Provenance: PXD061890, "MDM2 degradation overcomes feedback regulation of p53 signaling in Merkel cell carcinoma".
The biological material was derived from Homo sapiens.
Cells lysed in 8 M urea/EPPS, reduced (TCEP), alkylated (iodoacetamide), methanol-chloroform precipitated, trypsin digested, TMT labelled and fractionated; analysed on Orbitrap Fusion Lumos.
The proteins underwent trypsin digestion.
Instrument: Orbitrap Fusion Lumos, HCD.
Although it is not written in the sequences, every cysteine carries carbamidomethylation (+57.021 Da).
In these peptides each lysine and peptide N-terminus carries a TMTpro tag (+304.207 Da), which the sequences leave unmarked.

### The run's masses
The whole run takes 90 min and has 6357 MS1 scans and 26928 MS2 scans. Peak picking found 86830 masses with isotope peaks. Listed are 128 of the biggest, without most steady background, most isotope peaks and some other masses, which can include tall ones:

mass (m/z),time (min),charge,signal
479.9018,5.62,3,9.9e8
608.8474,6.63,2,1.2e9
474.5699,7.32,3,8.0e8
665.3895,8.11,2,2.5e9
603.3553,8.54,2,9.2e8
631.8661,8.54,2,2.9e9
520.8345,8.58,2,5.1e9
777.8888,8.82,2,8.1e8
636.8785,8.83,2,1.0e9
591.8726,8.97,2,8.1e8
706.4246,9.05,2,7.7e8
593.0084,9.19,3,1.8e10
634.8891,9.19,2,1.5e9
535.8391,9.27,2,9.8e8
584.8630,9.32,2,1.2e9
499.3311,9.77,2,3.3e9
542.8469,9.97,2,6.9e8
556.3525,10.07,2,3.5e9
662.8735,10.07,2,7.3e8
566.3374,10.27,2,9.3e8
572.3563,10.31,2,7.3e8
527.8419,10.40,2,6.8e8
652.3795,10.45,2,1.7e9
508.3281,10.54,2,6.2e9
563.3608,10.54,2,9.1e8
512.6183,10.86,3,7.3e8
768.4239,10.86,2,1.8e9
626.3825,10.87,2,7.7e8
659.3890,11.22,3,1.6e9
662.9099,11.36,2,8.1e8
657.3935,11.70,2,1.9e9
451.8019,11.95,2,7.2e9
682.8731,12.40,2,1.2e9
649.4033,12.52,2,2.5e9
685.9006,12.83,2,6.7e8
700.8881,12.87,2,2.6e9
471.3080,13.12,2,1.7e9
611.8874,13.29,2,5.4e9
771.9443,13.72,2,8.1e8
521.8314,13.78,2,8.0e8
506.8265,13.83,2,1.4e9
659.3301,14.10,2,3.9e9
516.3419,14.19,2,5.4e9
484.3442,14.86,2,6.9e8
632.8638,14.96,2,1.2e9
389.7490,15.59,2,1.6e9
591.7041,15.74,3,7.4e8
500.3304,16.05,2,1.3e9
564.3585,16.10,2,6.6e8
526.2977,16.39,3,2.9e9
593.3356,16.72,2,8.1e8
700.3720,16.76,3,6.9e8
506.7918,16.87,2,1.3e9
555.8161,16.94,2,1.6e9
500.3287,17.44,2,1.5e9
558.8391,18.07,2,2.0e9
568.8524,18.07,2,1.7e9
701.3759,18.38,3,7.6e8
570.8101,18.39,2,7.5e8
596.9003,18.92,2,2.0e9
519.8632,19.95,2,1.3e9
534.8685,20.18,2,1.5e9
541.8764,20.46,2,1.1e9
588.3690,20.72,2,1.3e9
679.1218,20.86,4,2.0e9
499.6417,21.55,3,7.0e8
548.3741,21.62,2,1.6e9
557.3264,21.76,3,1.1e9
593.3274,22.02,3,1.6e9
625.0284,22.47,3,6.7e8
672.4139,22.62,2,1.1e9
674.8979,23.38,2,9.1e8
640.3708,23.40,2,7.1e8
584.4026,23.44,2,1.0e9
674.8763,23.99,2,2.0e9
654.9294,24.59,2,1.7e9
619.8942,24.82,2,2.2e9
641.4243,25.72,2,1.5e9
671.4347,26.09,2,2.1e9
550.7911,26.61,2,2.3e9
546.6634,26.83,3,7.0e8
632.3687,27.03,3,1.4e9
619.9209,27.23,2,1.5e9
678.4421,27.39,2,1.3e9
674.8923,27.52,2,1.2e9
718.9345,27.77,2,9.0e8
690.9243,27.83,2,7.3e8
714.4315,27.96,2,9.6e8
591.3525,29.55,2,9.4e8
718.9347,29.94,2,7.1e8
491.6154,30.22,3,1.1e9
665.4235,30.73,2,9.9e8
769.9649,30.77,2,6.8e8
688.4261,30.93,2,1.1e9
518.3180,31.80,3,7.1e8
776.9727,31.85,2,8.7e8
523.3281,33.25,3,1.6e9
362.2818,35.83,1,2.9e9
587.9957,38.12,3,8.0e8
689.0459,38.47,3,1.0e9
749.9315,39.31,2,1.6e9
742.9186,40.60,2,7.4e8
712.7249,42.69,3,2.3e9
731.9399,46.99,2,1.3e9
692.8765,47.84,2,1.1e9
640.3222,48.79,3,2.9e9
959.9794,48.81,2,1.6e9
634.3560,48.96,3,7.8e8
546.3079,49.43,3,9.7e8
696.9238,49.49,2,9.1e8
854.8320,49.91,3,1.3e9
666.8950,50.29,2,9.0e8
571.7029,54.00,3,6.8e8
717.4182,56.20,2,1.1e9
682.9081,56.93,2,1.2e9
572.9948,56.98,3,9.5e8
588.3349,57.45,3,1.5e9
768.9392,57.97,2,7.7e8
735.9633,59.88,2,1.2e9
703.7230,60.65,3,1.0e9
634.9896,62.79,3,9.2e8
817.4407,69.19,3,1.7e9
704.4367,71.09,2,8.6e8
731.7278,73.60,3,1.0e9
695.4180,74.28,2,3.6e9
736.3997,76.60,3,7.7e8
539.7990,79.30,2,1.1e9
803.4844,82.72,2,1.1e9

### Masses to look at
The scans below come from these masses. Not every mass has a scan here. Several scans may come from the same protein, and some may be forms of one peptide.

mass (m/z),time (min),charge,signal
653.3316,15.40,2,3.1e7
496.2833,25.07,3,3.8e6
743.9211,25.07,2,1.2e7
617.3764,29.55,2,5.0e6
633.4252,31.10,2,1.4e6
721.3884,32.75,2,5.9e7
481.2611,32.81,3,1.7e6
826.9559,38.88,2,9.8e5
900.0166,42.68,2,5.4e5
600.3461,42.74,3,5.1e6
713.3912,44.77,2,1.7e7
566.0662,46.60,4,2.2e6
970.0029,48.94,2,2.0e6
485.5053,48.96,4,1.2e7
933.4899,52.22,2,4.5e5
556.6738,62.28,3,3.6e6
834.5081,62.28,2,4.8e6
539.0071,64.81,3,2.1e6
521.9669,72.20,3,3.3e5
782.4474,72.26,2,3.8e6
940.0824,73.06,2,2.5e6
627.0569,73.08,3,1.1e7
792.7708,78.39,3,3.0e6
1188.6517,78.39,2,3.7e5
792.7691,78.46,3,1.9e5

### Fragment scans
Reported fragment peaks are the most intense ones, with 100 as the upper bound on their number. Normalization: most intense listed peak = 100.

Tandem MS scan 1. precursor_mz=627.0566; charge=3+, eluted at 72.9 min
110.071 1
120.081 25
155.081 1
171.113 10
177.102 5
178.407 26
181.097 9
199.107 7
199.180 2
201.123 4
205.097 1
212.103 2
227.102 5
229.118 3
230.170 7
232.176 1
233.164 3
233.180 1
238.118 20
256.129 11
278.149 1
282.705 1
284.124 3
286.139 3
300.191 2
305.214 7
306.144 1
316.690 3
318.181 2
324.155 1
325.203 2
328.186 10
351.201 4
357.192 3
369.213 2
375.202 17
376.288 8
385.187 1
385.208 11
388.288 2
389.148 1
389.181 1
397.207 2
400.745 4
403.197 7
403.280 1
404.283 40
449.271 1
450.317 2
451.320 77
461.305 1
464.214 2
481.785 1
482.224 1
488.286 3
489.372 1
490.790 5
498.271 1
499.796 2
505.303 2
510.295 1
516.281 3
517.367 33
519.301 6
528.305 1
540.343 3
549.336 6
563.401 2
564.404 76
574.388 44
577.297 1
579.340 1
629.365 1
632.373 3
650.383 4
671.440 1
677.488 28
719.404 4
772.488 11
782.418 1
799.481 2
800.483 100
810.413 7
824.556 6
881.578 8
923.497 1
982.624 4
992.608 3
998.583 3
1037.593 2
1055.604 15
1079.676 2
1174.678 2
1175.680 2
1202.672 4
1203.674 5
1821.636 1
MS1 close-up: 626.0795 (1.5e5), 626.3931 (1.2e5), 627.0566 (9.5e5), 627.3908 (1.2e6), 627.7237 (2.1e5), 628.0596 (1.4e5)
Top hit: VIGPEPTGFLLK
Posterior probability: 0.99
Assigned peaks:
120.081: imm(F)
155.081: int(GP)
171.113: int(IG)
177.102: int(GF-CO)
181.097: int(PT-H2O)
199.107: int(PT)
205.097: int(GF)
227.102: int(PE)
238.118: int(PTG-H2O)
256.129: int(PTG)
282.705: y2++
284.124: int(GPE)
305.214: cleaved tag
306.144: int(TGF)
318.181: int(GFL)
324.155: int(PEP)
376.288: a1
397.207: int(IGPE)
403.197: int(PTGF)
404.283: b1
451.320: y1
482.224: int(PEPTG)
489.372: a2
516.281: int(PTGFL)
517.367: b2
540.343: y7++
564.404: y2
574.388: b3
629.365: int(PTGFLL)
671.440: b4
677.488: y3
772.488: a5
800.483: b5
824.556: y4
881.578: y5
982.624: y6
998.583: b7
1037.593: b8-H2O
1055.604: b8
1079.676: y7
1174.678: a9
1175.680: a9 M+1
1202.672: b9
1203.674: b9 M+1

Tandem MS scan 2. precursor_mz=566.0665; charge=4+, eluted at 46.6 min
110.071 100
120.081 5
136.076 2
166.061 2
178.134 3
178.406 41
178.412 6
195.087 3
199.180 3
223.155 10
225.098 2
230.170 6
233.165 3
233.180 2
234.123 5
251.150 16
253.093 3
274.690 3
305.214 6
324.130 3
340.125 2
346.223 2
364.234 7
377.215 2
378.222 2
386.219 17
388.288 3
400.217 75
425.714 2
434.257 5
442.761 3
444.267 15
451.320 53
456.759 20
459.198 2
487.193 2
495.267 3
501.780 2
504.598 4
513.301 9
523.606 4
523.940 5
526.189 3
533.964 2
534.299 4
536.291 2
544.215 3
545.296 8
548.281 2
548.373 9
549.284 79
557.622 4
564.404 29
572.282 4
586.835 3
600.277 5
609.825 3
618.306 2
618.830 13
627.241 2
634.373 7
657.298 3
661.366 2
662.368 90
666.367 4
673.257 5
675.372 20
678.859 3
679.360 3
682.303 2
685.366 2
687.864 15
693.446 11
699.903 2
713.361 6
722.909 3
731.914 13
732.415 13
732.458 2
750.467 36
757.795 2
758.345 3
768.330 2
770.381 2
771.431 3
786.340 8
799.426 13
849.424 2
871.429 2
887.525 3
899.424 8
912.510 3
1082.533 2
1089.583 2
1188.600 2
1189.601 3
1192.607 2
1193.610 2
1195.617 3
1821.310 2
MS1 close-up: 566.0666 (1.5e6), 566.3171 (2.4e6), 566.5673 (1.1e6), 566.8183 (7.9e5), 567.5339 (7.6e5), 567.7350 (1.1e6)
Top hit: EDLHILFSN[Deamidated]HGEIK
Posterior probability: 0.99
Assigned peaks:
110.071: imm(H)
120.081: imm(F)
195.087: int(HG)
223.155: int(LH-CO)
225.098: int(N[Deamidated]H-CO)
251.150: int(LH)
253.093: int(N[Deamidated]H)
305.214: cleaved tag
324.130: int(HGE)
340.125: int(SN[Deamidated]H)
364.234: int(LHI)
400.217: b4++
434.257: b1
444.267: y5++
451.320: y1
456.759: b5++
487.193: int(FSN[Deamidated]H)
501.780: y6++
504.598: b10+++
513.301: b6++
523.606: b11+++
523.940: b11+++ M+1
533.964: y11+++
534.299: y11+++ M+1
536.291: y7-H2O++
545.296: y7++
549.284: b2
564.404: y2
586.835: b7++
609.825: y8-H2O++
618.830: y8++
634.373: a3
662.368: b3
666.367: y9-H2O++
675.372: y9++
678.859: b9-H2O++
679.360: b9-H2O++ M+1
687.864: b9++
693.446: y3
722.909: y10-H2O++
731.914: y10++
732.415: y10++ M+1
732.458: y4-H2O
750.467: y4
771.431: a4
799.426: b4
849.424: b12++
887.525: y5
912.510: b5
1089.583: y7

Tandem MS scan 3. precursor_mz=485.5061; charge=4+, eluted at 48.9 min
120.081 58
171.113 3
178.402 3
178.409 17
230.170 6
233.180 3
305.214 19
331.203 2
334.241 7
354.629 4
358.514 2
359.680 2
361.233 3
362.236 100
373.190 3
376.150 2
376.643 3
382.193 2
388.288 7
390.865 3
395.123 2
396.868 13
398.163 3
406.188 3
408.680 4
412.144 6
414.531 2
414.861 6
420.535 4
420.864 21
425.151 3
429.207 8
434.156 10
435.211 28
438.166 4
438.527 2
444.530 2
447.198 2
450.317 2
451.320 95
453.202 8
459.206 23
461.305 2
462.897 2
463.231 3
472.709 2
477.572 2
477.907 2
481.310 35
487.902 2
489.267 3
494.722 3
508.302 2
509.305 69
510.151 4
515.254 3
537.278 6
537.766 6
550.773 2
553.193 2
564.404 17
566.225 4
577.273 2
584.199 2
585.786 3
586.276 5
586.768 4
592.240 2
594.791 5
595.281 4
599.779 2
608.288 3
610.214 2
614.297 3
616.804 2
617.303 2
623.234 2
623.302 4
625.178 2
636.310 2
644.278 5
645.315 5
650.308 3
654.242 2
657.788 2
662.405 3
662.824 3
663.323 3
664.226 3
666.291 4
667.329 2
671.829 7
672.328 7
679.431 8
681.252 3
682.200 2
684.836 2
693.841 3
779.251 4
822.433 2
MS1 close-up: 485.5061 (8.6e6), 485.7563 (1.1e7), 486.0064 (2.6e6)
Top hit: GFPTDATLDDIK with a calcium ion in place of two protons (+37.947 Da); the site is not settled
Posterior probability: 0.90
Assigned peaks:
120.081: imm(F)
305.214: cleaved tag
334.241: a1
362.236: b1
451.320: y1
481.310: a2
509.305: b2
515.254: y6-NH3++
550.773: y7-NH3++
564.404: y2
608.288: y8-NH3++
616.804: y8++
617.303: y8++ M+1
662.405: y3-NH3
667.329: y9++
679.431: y3
822.433: b5

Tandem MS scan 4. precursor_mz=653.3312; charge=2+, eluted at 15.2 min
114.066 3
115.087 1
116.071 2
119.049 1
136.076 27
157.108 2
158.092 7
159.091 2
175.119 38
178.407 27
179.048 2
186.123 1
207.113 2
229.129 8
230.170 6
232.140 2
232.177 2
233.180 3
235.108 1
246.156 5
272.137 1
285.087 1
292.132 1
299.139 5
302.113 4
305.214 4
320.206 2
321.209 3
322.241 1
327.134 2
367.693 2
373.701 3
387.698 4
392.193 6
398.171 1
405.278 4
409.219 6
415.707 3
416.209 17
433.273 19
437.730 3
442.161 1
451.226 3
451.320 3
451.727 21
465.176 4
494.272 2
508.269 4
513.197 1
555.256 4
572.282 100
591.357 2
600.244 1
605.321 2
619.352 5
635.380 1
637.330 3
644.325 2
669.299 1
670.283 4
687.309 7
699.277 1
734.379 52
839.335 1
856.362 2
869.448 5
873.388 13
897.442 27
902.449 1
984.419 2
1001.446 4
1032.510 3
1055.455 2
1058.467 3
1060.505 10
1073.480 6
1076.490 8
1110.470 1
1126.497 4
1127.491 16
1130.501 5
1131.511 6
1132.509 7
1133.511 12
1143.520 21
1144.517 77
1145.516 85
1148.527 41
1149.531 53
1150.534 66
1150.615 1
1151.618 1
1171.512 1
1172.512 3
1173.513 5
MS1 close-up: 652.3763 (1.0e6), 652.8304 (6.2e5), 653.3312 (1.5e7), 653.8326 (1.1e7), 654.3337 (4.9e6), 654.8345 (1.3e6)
Top hit: QWDYYAR
Posterior probability: 0.99
Assigned peaks:
136.076: imm(Y)
157.108: y1-H2O
158.092: y1-NH3
159.091: imm(W)
175.119: y1
229.129: y2-NH3
246.156: y2
305.214: cleaved tag
392.193: y3-NH3
398.171: int(YYA)
405.278: a1
409.219: y3
433.273: b1
442.161: int(DYY)
465.176: int(WDY)
513.197: int(DYYA)
555.256: y4-NH3
572.282: y4
591.357: a2
619.352: b2
644.325: precursor-H2O++
669.299: y5-H2O
670.283: y5-NH3
687.309: y5
734.379: b3
856.362: y6-NH3
869.448: a4
873.388: y6
897.442: b4
1032.510: a5
1060.505: b5

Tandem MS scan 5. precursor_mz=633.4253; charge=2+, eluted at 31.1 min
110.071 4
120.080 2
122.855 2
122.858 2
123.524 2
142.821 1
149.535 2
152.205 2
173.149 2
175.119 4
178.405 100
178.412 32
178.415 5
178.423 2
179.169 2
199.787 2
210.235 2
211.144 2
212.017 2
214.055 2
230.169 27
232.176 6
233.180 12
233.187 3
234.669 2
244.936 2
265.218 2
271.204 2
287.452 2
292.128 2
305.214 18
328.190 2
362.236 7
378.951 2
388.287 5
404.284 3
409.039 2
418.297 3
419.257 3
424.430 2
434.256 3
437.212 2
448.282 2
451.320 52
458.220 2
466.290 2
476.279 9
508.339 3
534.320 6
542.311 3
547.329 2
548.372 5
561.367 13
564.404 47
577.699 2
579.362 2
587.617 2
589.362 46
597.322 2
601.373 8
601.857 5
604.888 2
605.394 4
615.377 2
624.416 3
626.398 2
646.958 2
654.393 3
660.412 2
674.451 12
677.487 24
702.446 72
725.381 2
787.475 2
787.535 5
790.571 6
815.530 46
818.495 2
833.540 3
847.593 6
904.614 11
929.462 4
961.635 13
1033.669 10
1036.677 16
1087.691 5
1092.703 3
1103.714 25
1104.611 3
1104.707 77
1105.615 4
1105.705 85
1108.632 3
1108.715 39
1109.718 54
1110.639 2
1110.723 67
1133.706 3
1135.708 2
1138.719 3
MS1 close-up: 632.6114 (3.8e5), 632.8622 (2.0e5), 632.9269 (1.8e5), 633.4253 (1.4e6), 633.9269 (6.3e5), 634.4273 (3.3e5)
Top hit: GGGLIIK
Posterior probability: 0.99
Assigned peaks:
305.214: cleaved tag
362.236: b1
419.257: b2
448.282: a3
451.320: y1
476.279: b3
561.367: a4
564.404: y2
589.362: b4
624.416: precursor-H2O++
674.451: a5
677.487: y3
702.446: b5
787.535: a6
790.571: y4
815.530: b6
847.593: y5
904.614: y6

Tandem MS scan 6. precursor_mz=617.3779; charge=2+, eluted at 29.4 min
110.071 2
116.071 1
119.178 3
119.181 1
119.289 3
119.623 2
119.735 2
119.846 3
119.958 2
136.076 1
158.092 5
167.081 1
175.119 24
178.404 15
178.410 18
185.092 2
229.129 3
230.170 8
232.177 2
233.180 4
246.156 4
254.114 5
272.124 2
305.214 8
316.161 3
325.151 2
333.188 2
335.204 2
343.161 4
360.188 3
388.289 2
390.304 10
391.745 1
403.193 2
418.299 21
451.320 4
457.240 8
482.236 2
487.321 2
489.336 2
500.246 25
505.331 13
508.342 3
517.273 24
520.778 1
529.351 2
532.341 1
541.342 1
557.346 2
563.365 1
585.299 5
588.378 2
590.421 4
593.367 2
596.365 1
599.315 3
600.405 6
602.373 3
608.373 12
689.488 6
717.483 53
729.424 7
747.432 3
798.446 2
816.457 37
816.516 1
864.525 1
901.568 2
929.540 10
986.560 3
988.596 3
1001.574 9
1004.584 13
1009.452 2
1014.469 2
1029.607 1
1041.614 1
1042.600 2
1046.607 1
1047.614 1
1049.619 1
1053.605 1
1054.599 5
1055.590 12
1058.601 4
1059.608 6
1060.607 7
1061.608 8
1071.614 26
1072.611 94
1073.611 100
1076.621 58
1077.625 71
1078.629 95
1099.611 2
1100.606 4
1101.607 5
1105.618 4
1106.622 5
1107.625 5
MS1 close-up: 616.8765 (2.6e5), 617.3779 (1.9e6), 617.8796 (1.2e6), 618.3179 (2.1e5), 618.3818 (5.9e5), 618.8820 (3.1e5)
Top hit: LSLVPSSAR
Posterior probability: 0.99
Assigned peaks:
158.092: y1-NH3
175.119: y1
229.129: y2-NH3
246.156: y2
254.114: int(PSS-H2O)
272.124: int(PSS)
305.214: cleaved tag
316.161: y3-NH3
333.188: y3
343.161: int(PSSA)
390.304: a1
403.193: y4-NH3
418.299: b1
487.321: b2-H2O
500.246: y5-NH3
505.331: b2
517.273: y5
590.421: a3
599.315: y6-NH3
600.405: b3-H2O
608.373: precursor-H2O++
689.488: a4
717.483: b4
729.424: y7
798.446: y8-H2O
816.457: y8
901.568: b6
988.596: b7

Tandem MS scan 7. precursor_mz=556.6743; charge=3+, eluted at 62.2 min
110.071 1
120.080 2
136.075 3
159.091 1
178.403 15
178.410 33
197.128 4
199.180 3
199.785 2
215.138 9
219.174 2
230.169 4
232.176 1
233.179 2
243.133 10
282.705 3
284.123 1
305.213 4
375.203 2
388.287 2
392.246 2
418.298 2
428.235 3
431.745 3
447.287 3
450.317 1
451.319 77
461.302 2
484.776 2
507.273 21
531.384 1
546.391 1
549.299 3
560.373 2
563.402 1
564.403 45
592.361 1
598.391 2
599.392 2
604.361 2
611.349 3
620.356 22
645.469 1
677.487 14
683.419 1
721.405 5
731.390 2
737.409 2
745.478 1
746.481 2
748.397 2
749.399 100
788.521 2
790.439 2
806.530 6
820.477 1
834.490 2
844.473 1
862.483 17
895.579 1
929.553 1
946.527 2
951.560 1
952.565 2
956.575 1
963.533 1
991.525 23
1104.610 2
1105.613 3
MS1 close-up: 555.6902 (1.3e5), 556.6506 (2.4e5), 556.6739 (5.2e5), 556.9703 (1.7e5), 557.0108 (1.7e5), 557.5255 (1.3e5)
Top hit: SDLEIELLK
Posterior probability: 0.99
Assigned peaks:
215.138: int(LE-CO)
243.133: int(LE)
282.705: y2++
305.213: cleaved tag
392.246: b1
451.319: y1
507.273: b2
546.391: y2-H2O
564.403: y2
592.361: a3
620.356: b3
677.487: y3
721.405: a4
731.390: b4-H2O
749.399: b4
788.521: y4-H2O
806.530: y4
834.490: a5
844.473: b5-H2O
862.483: b5
963.533: a6
991.525: b6
1104.610: b7

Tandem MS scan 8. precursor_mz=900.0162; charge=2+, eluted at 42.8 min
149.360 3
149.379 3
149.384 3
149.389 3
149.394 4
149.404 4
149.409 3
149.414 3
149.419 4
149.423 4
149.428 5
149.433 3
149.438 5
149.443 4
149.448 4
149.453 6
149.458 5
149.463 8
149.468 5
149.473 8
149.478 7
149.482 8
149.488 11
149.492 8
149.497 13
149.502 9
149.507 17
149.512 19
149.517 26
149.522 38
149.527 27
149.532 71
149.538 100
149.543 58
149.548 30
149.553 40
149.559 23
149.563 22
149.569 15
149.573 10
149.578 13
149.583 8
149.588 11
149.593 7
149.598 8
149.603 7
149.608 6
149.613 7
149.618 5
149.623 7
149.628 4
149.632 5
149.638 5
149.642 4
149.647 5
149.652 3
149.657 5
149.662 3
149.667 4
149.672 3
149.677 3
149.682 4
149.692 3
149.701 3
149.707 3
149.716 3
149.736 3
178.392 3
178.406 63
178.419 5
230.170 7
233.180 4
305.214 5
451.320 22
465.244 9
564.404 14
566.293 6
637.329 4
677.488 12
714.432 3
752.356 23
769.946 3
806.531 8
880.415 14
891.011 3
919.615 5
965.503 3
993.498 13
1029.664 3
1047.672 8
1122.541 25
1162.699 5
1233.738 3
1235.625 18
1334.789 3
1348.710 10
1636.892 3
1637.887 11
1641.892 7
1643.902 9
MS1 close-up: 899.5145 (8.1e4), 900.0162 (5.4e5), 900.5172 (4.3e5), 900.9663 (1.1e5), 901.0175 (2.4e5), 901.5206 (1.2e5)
Top hit: CTADQLEILK
Posterior probability: 0.99
Assigned peaks:
305.214: cleaved tag
451.320: y1
465.244: b1
564.404: y2
566.293: b2
637.329: b3
677.488: y3
752.356: b4
806.531: y4
880.415: b5
891.011: precursor-H2O++
919.615: y5
965.503: a6
993.498: b6
1029.664: y6-H2O
1047.672: y6
1122.541: b7
1162.699: y7
1233.738: y8
1235.625: b8
1334.789: y9
1348.710: b9

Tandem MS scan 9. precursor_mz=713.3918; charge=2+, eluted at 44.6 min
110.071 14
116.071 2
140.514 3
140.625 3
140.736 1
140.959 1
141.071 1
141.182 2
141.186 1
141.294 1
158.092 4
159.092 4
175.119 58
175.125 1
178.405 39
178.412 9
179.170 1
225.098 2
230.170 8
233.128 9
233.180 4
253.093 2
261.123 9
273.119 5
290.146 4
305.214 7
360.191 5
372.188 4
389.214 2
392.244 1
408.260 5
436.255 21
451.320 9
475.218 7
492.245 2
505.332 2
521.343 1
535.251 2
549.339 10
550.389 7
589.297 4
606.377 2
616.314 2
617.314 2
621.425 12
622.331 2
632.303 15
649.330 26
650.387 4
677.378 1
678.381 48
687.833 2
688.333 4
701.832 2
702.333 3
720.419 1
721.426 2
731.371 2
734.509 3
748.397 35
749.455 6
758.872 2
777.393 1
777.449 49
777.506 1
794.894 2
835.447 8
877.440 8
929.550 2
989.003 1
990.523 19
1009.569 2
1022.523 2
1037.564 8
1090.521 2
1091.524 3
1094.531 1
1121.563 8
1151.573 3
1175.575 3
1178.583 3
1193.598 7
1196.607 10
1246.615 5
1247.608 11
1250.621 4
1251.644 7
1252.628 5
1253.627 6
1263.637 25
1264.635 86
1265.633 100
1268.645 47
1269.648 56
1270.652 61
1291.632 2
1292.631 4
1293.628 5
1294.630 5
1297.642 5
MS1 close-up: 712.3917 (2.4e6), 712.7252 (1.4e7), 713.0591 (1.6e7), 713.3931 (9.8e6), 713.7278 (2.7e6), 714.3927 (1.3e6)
Top hit: MLEVPYVDR
Posterior probability: 0.99
Assigned peaks:
158.092: y1-NH3
175.119: y1
273.119: y2-NH3
290.146: y2
305.214: cleaved tag
360.191: int(VPY)
372.188: y3-NH3
389.214: y3
408.260: a1
436.255: b1
475.218: int(PYVD)
521.343: a2
535.251: y4-NH3
549.339: b2
632.303: y5-NH3
649.330: y5
650.387: a3
678.381: b3
731.371: y6-NH3
748.397: y6
749.455: a4
777.449: b4
877.440: y7
990.523: y8
1009.569: a6
1037.564: b6
Another precursor seems to contribute: SLTNDWEDHLAVK (3+, m/z 712.73): y1 451.320, b2 505.332, y2 550.389, b3 606.377, y3 621.425, b4 720.419, y4 734.509, b5 835.447

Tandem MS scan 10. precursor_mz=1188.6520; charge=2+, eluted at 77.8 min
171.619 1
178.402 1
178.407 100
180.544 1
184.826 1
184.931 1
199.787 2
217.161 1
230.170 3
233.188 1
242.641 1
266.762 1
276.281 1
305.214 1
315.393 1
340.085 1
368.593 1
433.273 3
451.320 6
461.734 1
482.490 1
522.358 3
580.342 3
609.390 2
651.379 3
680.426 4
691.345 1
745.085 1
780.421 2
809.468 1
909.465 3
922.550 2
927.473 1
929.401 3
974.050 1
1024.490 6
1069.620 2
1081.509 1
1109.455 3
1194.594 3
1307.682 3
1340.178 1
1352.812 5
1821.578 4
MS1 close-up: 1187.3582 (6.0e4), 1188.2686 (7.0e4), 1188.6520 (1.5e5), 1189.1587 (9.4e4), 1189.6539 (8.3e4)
Top hit: QFAEEN[Deamidated]GLLFLEASAK
Posterior probability: 0.99
Assigned peaks:
305.214: cleaved tag
433.273: b1
451.320: y1
522.358: y2
580.342: b2
609.390: y3
651.379: b3
680.426: y4
780.421: b4
809.468: y5
909.465: b5
922.550: y6
1024.490: b6
1069.620: y7
1081.509: b7
1194.594: b8
1307.682: b9
1352.812: y10

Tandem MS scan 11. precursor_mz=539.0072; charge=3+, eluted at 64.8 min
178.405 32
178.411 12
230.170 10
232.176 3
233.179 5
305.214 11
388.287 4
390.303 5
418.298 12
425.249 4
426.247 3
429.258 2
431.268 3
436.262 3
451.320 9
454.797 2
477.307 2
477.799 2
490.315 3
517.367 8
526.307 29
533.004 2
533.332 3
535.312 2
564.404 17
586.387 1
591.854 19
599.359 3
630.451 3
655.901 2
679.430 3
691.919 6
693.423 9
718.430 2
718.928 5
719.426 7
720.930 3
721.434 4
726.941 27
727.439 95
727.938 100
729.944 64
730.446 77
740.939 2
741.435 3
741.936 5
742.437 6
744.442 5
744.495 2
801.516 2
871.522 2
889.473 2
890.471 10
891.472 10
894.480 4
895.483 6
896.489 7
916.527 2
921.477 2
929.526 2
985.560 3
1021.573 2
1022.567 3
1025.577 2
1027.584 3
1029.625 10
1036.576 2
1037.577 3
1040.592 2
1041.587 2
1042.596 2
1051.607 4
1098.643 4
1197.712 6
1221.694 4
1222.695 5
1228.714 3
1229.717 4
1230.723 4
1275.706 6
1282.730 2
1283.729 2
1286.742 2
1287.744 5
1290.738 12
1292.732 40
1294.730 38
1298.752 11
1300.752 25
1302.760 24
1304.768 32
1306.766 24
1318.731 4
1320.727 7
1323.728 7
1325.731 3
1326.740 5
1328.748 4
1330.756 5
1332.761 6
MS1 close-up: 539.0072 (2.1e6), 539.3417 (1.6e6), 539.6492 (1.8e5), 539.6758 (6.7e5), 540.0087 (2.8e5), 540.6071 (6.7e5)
Top hit: IVLNGIDLK, carrying a sodium ion in place of a proton (+21.982 Da) at an undetermined site
Posterior probability: 0.40
Assigned peaks:
305.214: cleaved tag
390.303: a1
418.298: b1
436.262: y5++
451.320: y1
517.367: b2
533.004: precursor-H2O+++
533.332: precursor-NH3+++
564.404: y2
599.359: y8++
630.451: b3
744.495: b4
801.516: b5
871.522: y5
985.560: y6
1051.607: b7
1098.643: y7
1197.712: y8

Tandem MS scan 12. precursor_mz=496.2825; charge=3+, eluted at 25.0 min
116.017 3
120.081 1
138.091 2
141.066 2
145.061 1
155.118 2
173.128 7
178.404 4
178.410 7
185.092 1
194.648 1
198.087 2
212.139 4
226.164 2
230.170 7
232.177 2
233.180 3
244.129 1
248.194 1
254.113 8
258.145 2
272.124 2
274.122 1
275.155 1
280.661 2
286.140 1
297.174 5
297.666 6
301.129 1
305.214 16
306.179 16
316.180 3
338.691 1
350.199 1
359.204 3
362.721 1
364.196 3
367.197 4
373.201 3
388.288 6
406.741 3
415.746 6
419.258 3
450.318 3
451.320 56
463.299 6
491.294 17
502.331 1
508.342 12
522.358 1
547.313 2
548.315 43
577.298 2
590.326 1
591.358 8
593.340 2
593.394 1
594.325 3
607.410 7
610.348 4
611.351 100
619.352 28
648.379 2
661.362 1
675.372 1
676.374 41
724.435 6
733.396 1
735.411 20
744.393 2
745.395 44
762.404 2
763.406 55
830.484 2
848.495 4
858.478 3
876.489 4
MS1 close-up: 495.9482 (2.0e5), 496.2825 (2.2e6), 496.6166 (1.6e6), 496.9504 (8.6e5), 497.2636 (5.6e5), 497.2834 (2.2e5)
Top hit: WGAGSICK
Posterior probability: 0.99
Assigned peaks:
145.061: int(GS)
226.164: y1++
258.145: int(GSI)
274.122: int(IC)
297.666: y2-NH3++
305.214: cleaved tag
306.179: y2++
362.721: y3++
451.320: y1
463.299: a1
491.294: b1
548.315: b2
591.358: a3
593.340: y2-H2O
594.325: y2-NH3
611.351: y2
619.352: b3
648.379: a4
676.374: b4
724.435: y3
735.411: a5
745.395: b5-H2O
763.406: b5
848.495: a6
858.478: b6-H2O
876.489: b6

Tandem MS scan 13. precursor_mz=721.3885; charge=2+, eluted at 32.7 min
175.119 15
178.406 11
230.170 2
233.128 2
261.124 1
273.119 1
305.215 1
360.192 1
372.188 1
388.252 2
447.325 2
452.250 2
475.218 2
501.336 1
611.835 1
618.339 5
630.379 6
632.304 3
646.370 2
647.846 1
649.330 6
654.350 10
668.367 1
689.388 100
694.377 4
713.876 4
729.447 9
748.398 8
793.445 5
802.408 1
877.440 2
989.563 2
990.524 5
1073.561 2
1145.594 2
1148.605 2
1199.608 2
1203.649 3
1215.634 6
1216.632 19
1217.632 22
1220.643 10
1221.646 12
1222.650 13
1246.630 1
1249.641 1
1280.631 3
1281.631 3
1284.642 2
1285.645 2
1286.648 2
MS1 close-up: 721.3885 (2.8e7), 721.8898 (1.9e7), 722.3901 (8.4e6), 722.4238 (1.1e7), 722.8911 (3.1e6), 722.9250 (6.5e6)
Relative to scan 9, this peptide measures about 15.99 Da heavier. The peaks in common include that scan's y1, y5, y6, y7 and y8. Shifted by that mass: scan 9's b1 to 452.250, b3 to 694.377, b4 to 793.445.
Top hit: M[Oxidation]LEVPYVDR
Posterior probability: 0.99
Assigned peaks:
175.119: y1
273.119: y2-NH3
305.215: cleaved tag
372.188: y3-NH3
452.250: b1
501.336: b2-CH4SO
630.379: b3-CH4SO
632.304: y5-NH3
649.330: y5
689.388: precursor-CH4SO++
694.377: b3
729.447: b4-CH4SO
748.398: y6
793.445: b4
877.440: y7
989.563: b6-CH4SO
990.524: y8
1249.641: b8-H2O

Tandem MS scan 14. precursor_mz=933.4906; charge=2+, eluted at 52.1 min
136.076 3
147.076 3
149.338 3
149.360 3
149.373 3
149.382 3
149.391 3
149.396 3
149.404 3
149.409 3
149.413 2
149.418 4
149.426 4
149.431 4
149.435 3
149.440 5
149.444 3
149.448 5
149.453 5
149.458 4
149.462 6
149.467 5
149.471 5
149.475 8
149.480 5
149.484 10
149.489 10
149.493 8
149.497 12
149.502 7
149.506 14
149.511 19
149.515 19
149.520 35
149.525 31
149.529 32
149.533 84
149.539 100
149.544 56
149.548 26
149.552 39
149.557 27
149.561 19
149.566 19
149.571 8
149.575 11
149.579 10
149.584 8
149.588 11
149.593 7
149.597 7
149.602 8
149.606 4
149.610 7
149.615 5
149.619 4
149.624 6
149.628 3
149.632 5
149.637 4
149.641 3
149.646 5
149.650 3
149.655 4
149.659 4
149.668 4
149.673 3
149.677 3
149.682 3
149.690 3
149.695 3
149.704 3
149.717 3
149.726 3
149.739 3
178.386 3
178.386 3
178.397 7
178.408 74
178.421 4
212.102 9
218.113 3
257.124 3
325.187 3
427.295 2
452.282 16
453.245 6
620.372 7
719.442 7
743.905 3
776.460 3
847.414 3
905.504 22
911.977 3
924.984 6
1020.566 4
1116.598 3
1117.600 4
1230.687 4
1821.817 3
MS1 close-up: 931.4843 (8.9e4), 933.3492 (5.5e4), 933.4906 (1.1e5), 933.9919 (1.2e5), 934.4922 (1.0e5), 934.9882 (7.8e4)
Top hit: FPAVGEPNIQQYAQ
Posterior probability: 0.60
Assigned peaks:
136.076: imm(Y)
147.076: y1
218.113: y2
452.282: b1
620.372: b3
719.442: b4
776.460: b5
905.504: b6
1116.598: b8

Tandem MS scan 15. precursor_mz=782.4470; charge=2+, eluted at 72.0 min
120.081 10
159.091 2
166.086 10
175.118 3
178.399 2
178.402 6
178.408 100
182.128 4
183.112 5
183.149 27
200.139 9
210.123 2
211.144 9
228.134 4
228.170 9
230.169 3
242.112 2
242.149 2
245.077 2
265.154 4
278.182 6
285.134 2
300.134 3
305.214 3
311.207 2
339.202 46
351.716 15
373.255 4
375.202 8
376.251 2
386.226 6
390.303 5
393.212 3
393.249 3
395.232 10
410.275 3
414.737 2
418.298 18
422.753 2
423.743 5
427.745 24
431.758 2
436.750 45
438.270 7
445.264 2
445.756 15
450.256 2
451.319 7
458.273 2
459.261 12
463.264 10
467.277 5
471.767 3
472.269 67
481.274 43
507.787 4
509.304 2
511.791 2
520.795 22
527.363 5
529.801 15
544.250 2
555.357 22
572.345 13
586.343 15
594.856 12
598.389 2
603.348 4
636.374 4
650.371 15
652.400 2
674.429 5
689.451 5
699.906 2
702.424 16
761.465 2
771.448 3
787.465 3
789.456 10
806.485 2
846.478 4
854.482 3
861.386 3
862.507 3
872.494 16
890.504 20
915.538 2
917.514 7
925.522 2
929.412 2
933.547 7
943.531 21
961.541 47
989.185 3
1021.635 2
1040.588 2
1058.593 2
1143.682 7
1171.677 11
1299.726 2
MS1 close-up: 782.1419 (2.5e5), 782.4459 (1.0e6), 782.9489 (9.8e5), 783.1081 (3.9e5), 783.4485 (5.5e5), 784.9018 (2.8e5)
Top hit: IHFSTAPIQVF
Posterior probability: 0.99
Assigned peaks:
120.081: imm(F)
166.086: y1
183.149: int(PI-CO)
200.139: int(QV-CO)
211.144: int(PI)
228.134: int(QV)
242.149: int(IQ)
265.154: y2
285.134: int(HF)
305.214: cleaved tag
339.202: int(PIQ)
375.202: y3-H2O
390.303: a1
393.212: y3
418.298: b1
436.750: b5-H2O++
438.270: int(PIQV)
445.756: b5++
472.269: b6-H2O++
481.274: b6++
520.795: b7-H2O++
527.363: a2
529.801: b7++
555.357: b2
586.343: b8++
603.348: y5
650.371: b9++
674.429: a3
699.906: b10++
702.424: b3
761.465: a4
771.448: b4-H2O
789.456: b4
862.507: a5
872.494: b5-H2O
890.504: b5
933.547: a6
943.531: b6-H2O
961.541: b6
1040.588: b7-H2O
1058.593: b7
1143.682: a8
1171.677: b8
1299.726: b9

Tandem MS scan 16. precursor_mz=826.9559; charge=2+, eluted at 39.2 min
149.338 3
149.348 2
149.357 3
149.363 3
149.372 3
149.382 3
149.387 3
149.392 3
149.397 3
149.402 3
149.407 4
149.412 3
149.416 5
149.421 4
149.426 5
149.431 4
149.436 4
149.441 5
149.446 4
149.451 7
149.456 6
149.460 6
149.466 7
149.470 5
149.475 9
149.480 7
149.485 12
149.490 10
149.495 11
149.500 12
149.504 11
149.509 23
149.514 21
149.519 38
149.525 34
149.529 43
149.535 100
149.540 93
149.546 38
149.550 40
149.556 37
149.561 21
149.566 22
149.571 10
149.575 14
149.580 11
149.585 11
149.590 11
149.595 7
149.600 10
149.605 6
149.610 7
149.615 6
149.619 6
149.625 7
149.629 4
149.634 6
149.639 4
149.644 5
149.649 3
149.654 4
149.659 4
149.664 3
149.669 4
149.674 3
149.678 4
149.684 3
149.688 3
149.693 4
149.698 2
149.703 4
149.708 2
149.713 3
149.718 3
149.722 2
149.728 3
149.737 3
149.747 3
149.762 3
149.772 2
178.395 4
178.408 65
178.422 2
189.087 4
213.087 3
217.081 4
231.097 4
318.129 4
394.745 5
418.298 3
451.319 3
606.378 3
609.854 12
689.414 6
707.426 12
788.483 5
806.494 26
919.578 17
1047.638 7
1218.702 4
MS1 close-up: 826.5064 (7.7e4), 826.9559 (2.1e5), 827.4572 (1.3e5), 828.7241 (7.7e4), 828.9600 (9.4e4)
Top hit: LTSTVLQNGVSET
Posterior probability: 0.90
Assigned peaks:
231.097: y2-H2O
318.129: y3-H2O
418.298: b1
606.378: b3
689.414: b4-H2O
707.426: b4
788.483: b5-H2O
806.494: b5
919.578: b6
1047.638: b7
1218.702: b9

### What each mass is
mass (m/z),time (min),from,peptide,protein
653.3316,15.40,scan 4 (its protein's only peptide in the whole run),QWDYYAR,FIP1L1 (rests on one peptide)
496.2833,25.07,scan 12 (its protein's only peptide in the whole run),WGAGSICK,FUCA2 (rests on one peptide)
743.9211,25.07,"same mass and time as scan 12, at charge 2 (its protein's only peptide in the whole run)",WGAGSICK,FUCA2 (rests on one peptide)
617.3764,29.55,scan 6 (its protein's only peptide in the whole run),LSLVPSSAR,FLAD1 (rests on one peptide)
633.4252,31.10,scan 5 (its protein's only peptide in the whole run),GGGLIIK,BBS1 (rests on one peptide)
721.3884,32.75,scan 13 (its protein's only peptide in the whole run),M[Oxidation]LEVPYVDR,F10 (rests on one peptide)
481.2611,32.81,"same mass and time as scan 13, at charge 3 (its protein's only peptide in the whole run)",M[Oxidation]LEVPYVDR,F10 (rests on one peptide)
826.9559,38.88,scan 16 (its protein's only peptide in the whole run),LTSTVLQNGVSET,RPAP1 (rests on one peptide)
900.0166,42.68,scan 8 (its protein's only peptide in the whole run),CTADQLEILK,SKI (rests on one peptide)
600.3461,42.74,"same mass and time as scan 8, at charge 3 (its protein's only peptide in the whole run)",CTADQLEILK,SKI (rests on one peptide)
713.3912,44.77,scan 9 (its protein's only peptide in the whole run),MLEVPYVDR,F10 (rests on one peptide)
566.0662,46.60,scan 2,EDLHILFSN[Deamidated]HGEIK,SSB
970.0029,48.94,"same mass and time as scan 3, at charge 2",GFPTDATLDDIK with a calcium ion in place of two protons (+37.947 Da) (unlocalised),SSB
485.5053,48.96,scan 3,"GFPTDATLDDIK plus a calcium ion in place of two protons (+37.947 Da), site not determined",SSB
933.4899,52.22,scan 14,FPAVGEPNIQQYAQ (uncertain),"OGT, if the peptide is right"
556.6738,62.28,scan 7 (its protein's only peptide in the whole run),SDLEIELLK,FAM107B (rests on one peptide)
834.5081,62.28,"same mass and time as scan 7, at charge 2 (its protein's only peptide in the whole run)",SDLEIELLK,FAM107B (rests on one peptide)
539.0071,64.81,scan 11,IVLNGIDLK + a sodium ion in place of a proton (+21.982 Da) (site open) (only a guess),"OGT, if the peptide is right"
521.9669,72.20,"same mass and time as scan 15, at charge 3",IHFSTAPIQVF,PPP1R9B
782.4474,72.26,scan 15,IHFSTAPIQVF,PPP1R9B
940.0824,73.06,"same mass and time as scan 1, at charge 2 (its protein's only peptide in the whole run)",VIGPEPTGFLLK,ZDHHC13 (rests on one peptide)
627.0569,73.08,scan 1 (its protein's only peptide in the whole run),VIGPEPTGFLLK,ZDHHC13 (rests on one peptide)
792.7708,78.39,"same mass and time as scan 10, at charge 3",QFAEEN[Deamidated]GLLFLEASAK,RAB14
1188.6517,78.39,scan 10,QFAEEN[Deamidated]GLLFLEASAK,RAB14
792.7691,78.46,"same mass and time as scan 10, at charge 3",QFAEEN[Deamidated]GLLFLEASAK,RAB14

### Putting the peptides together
- Scans 2 and 3: 2 peptides of Lupus La protein (SSB, P05455). These scans cover residues 117-128 and 247-260 of its 408 residues.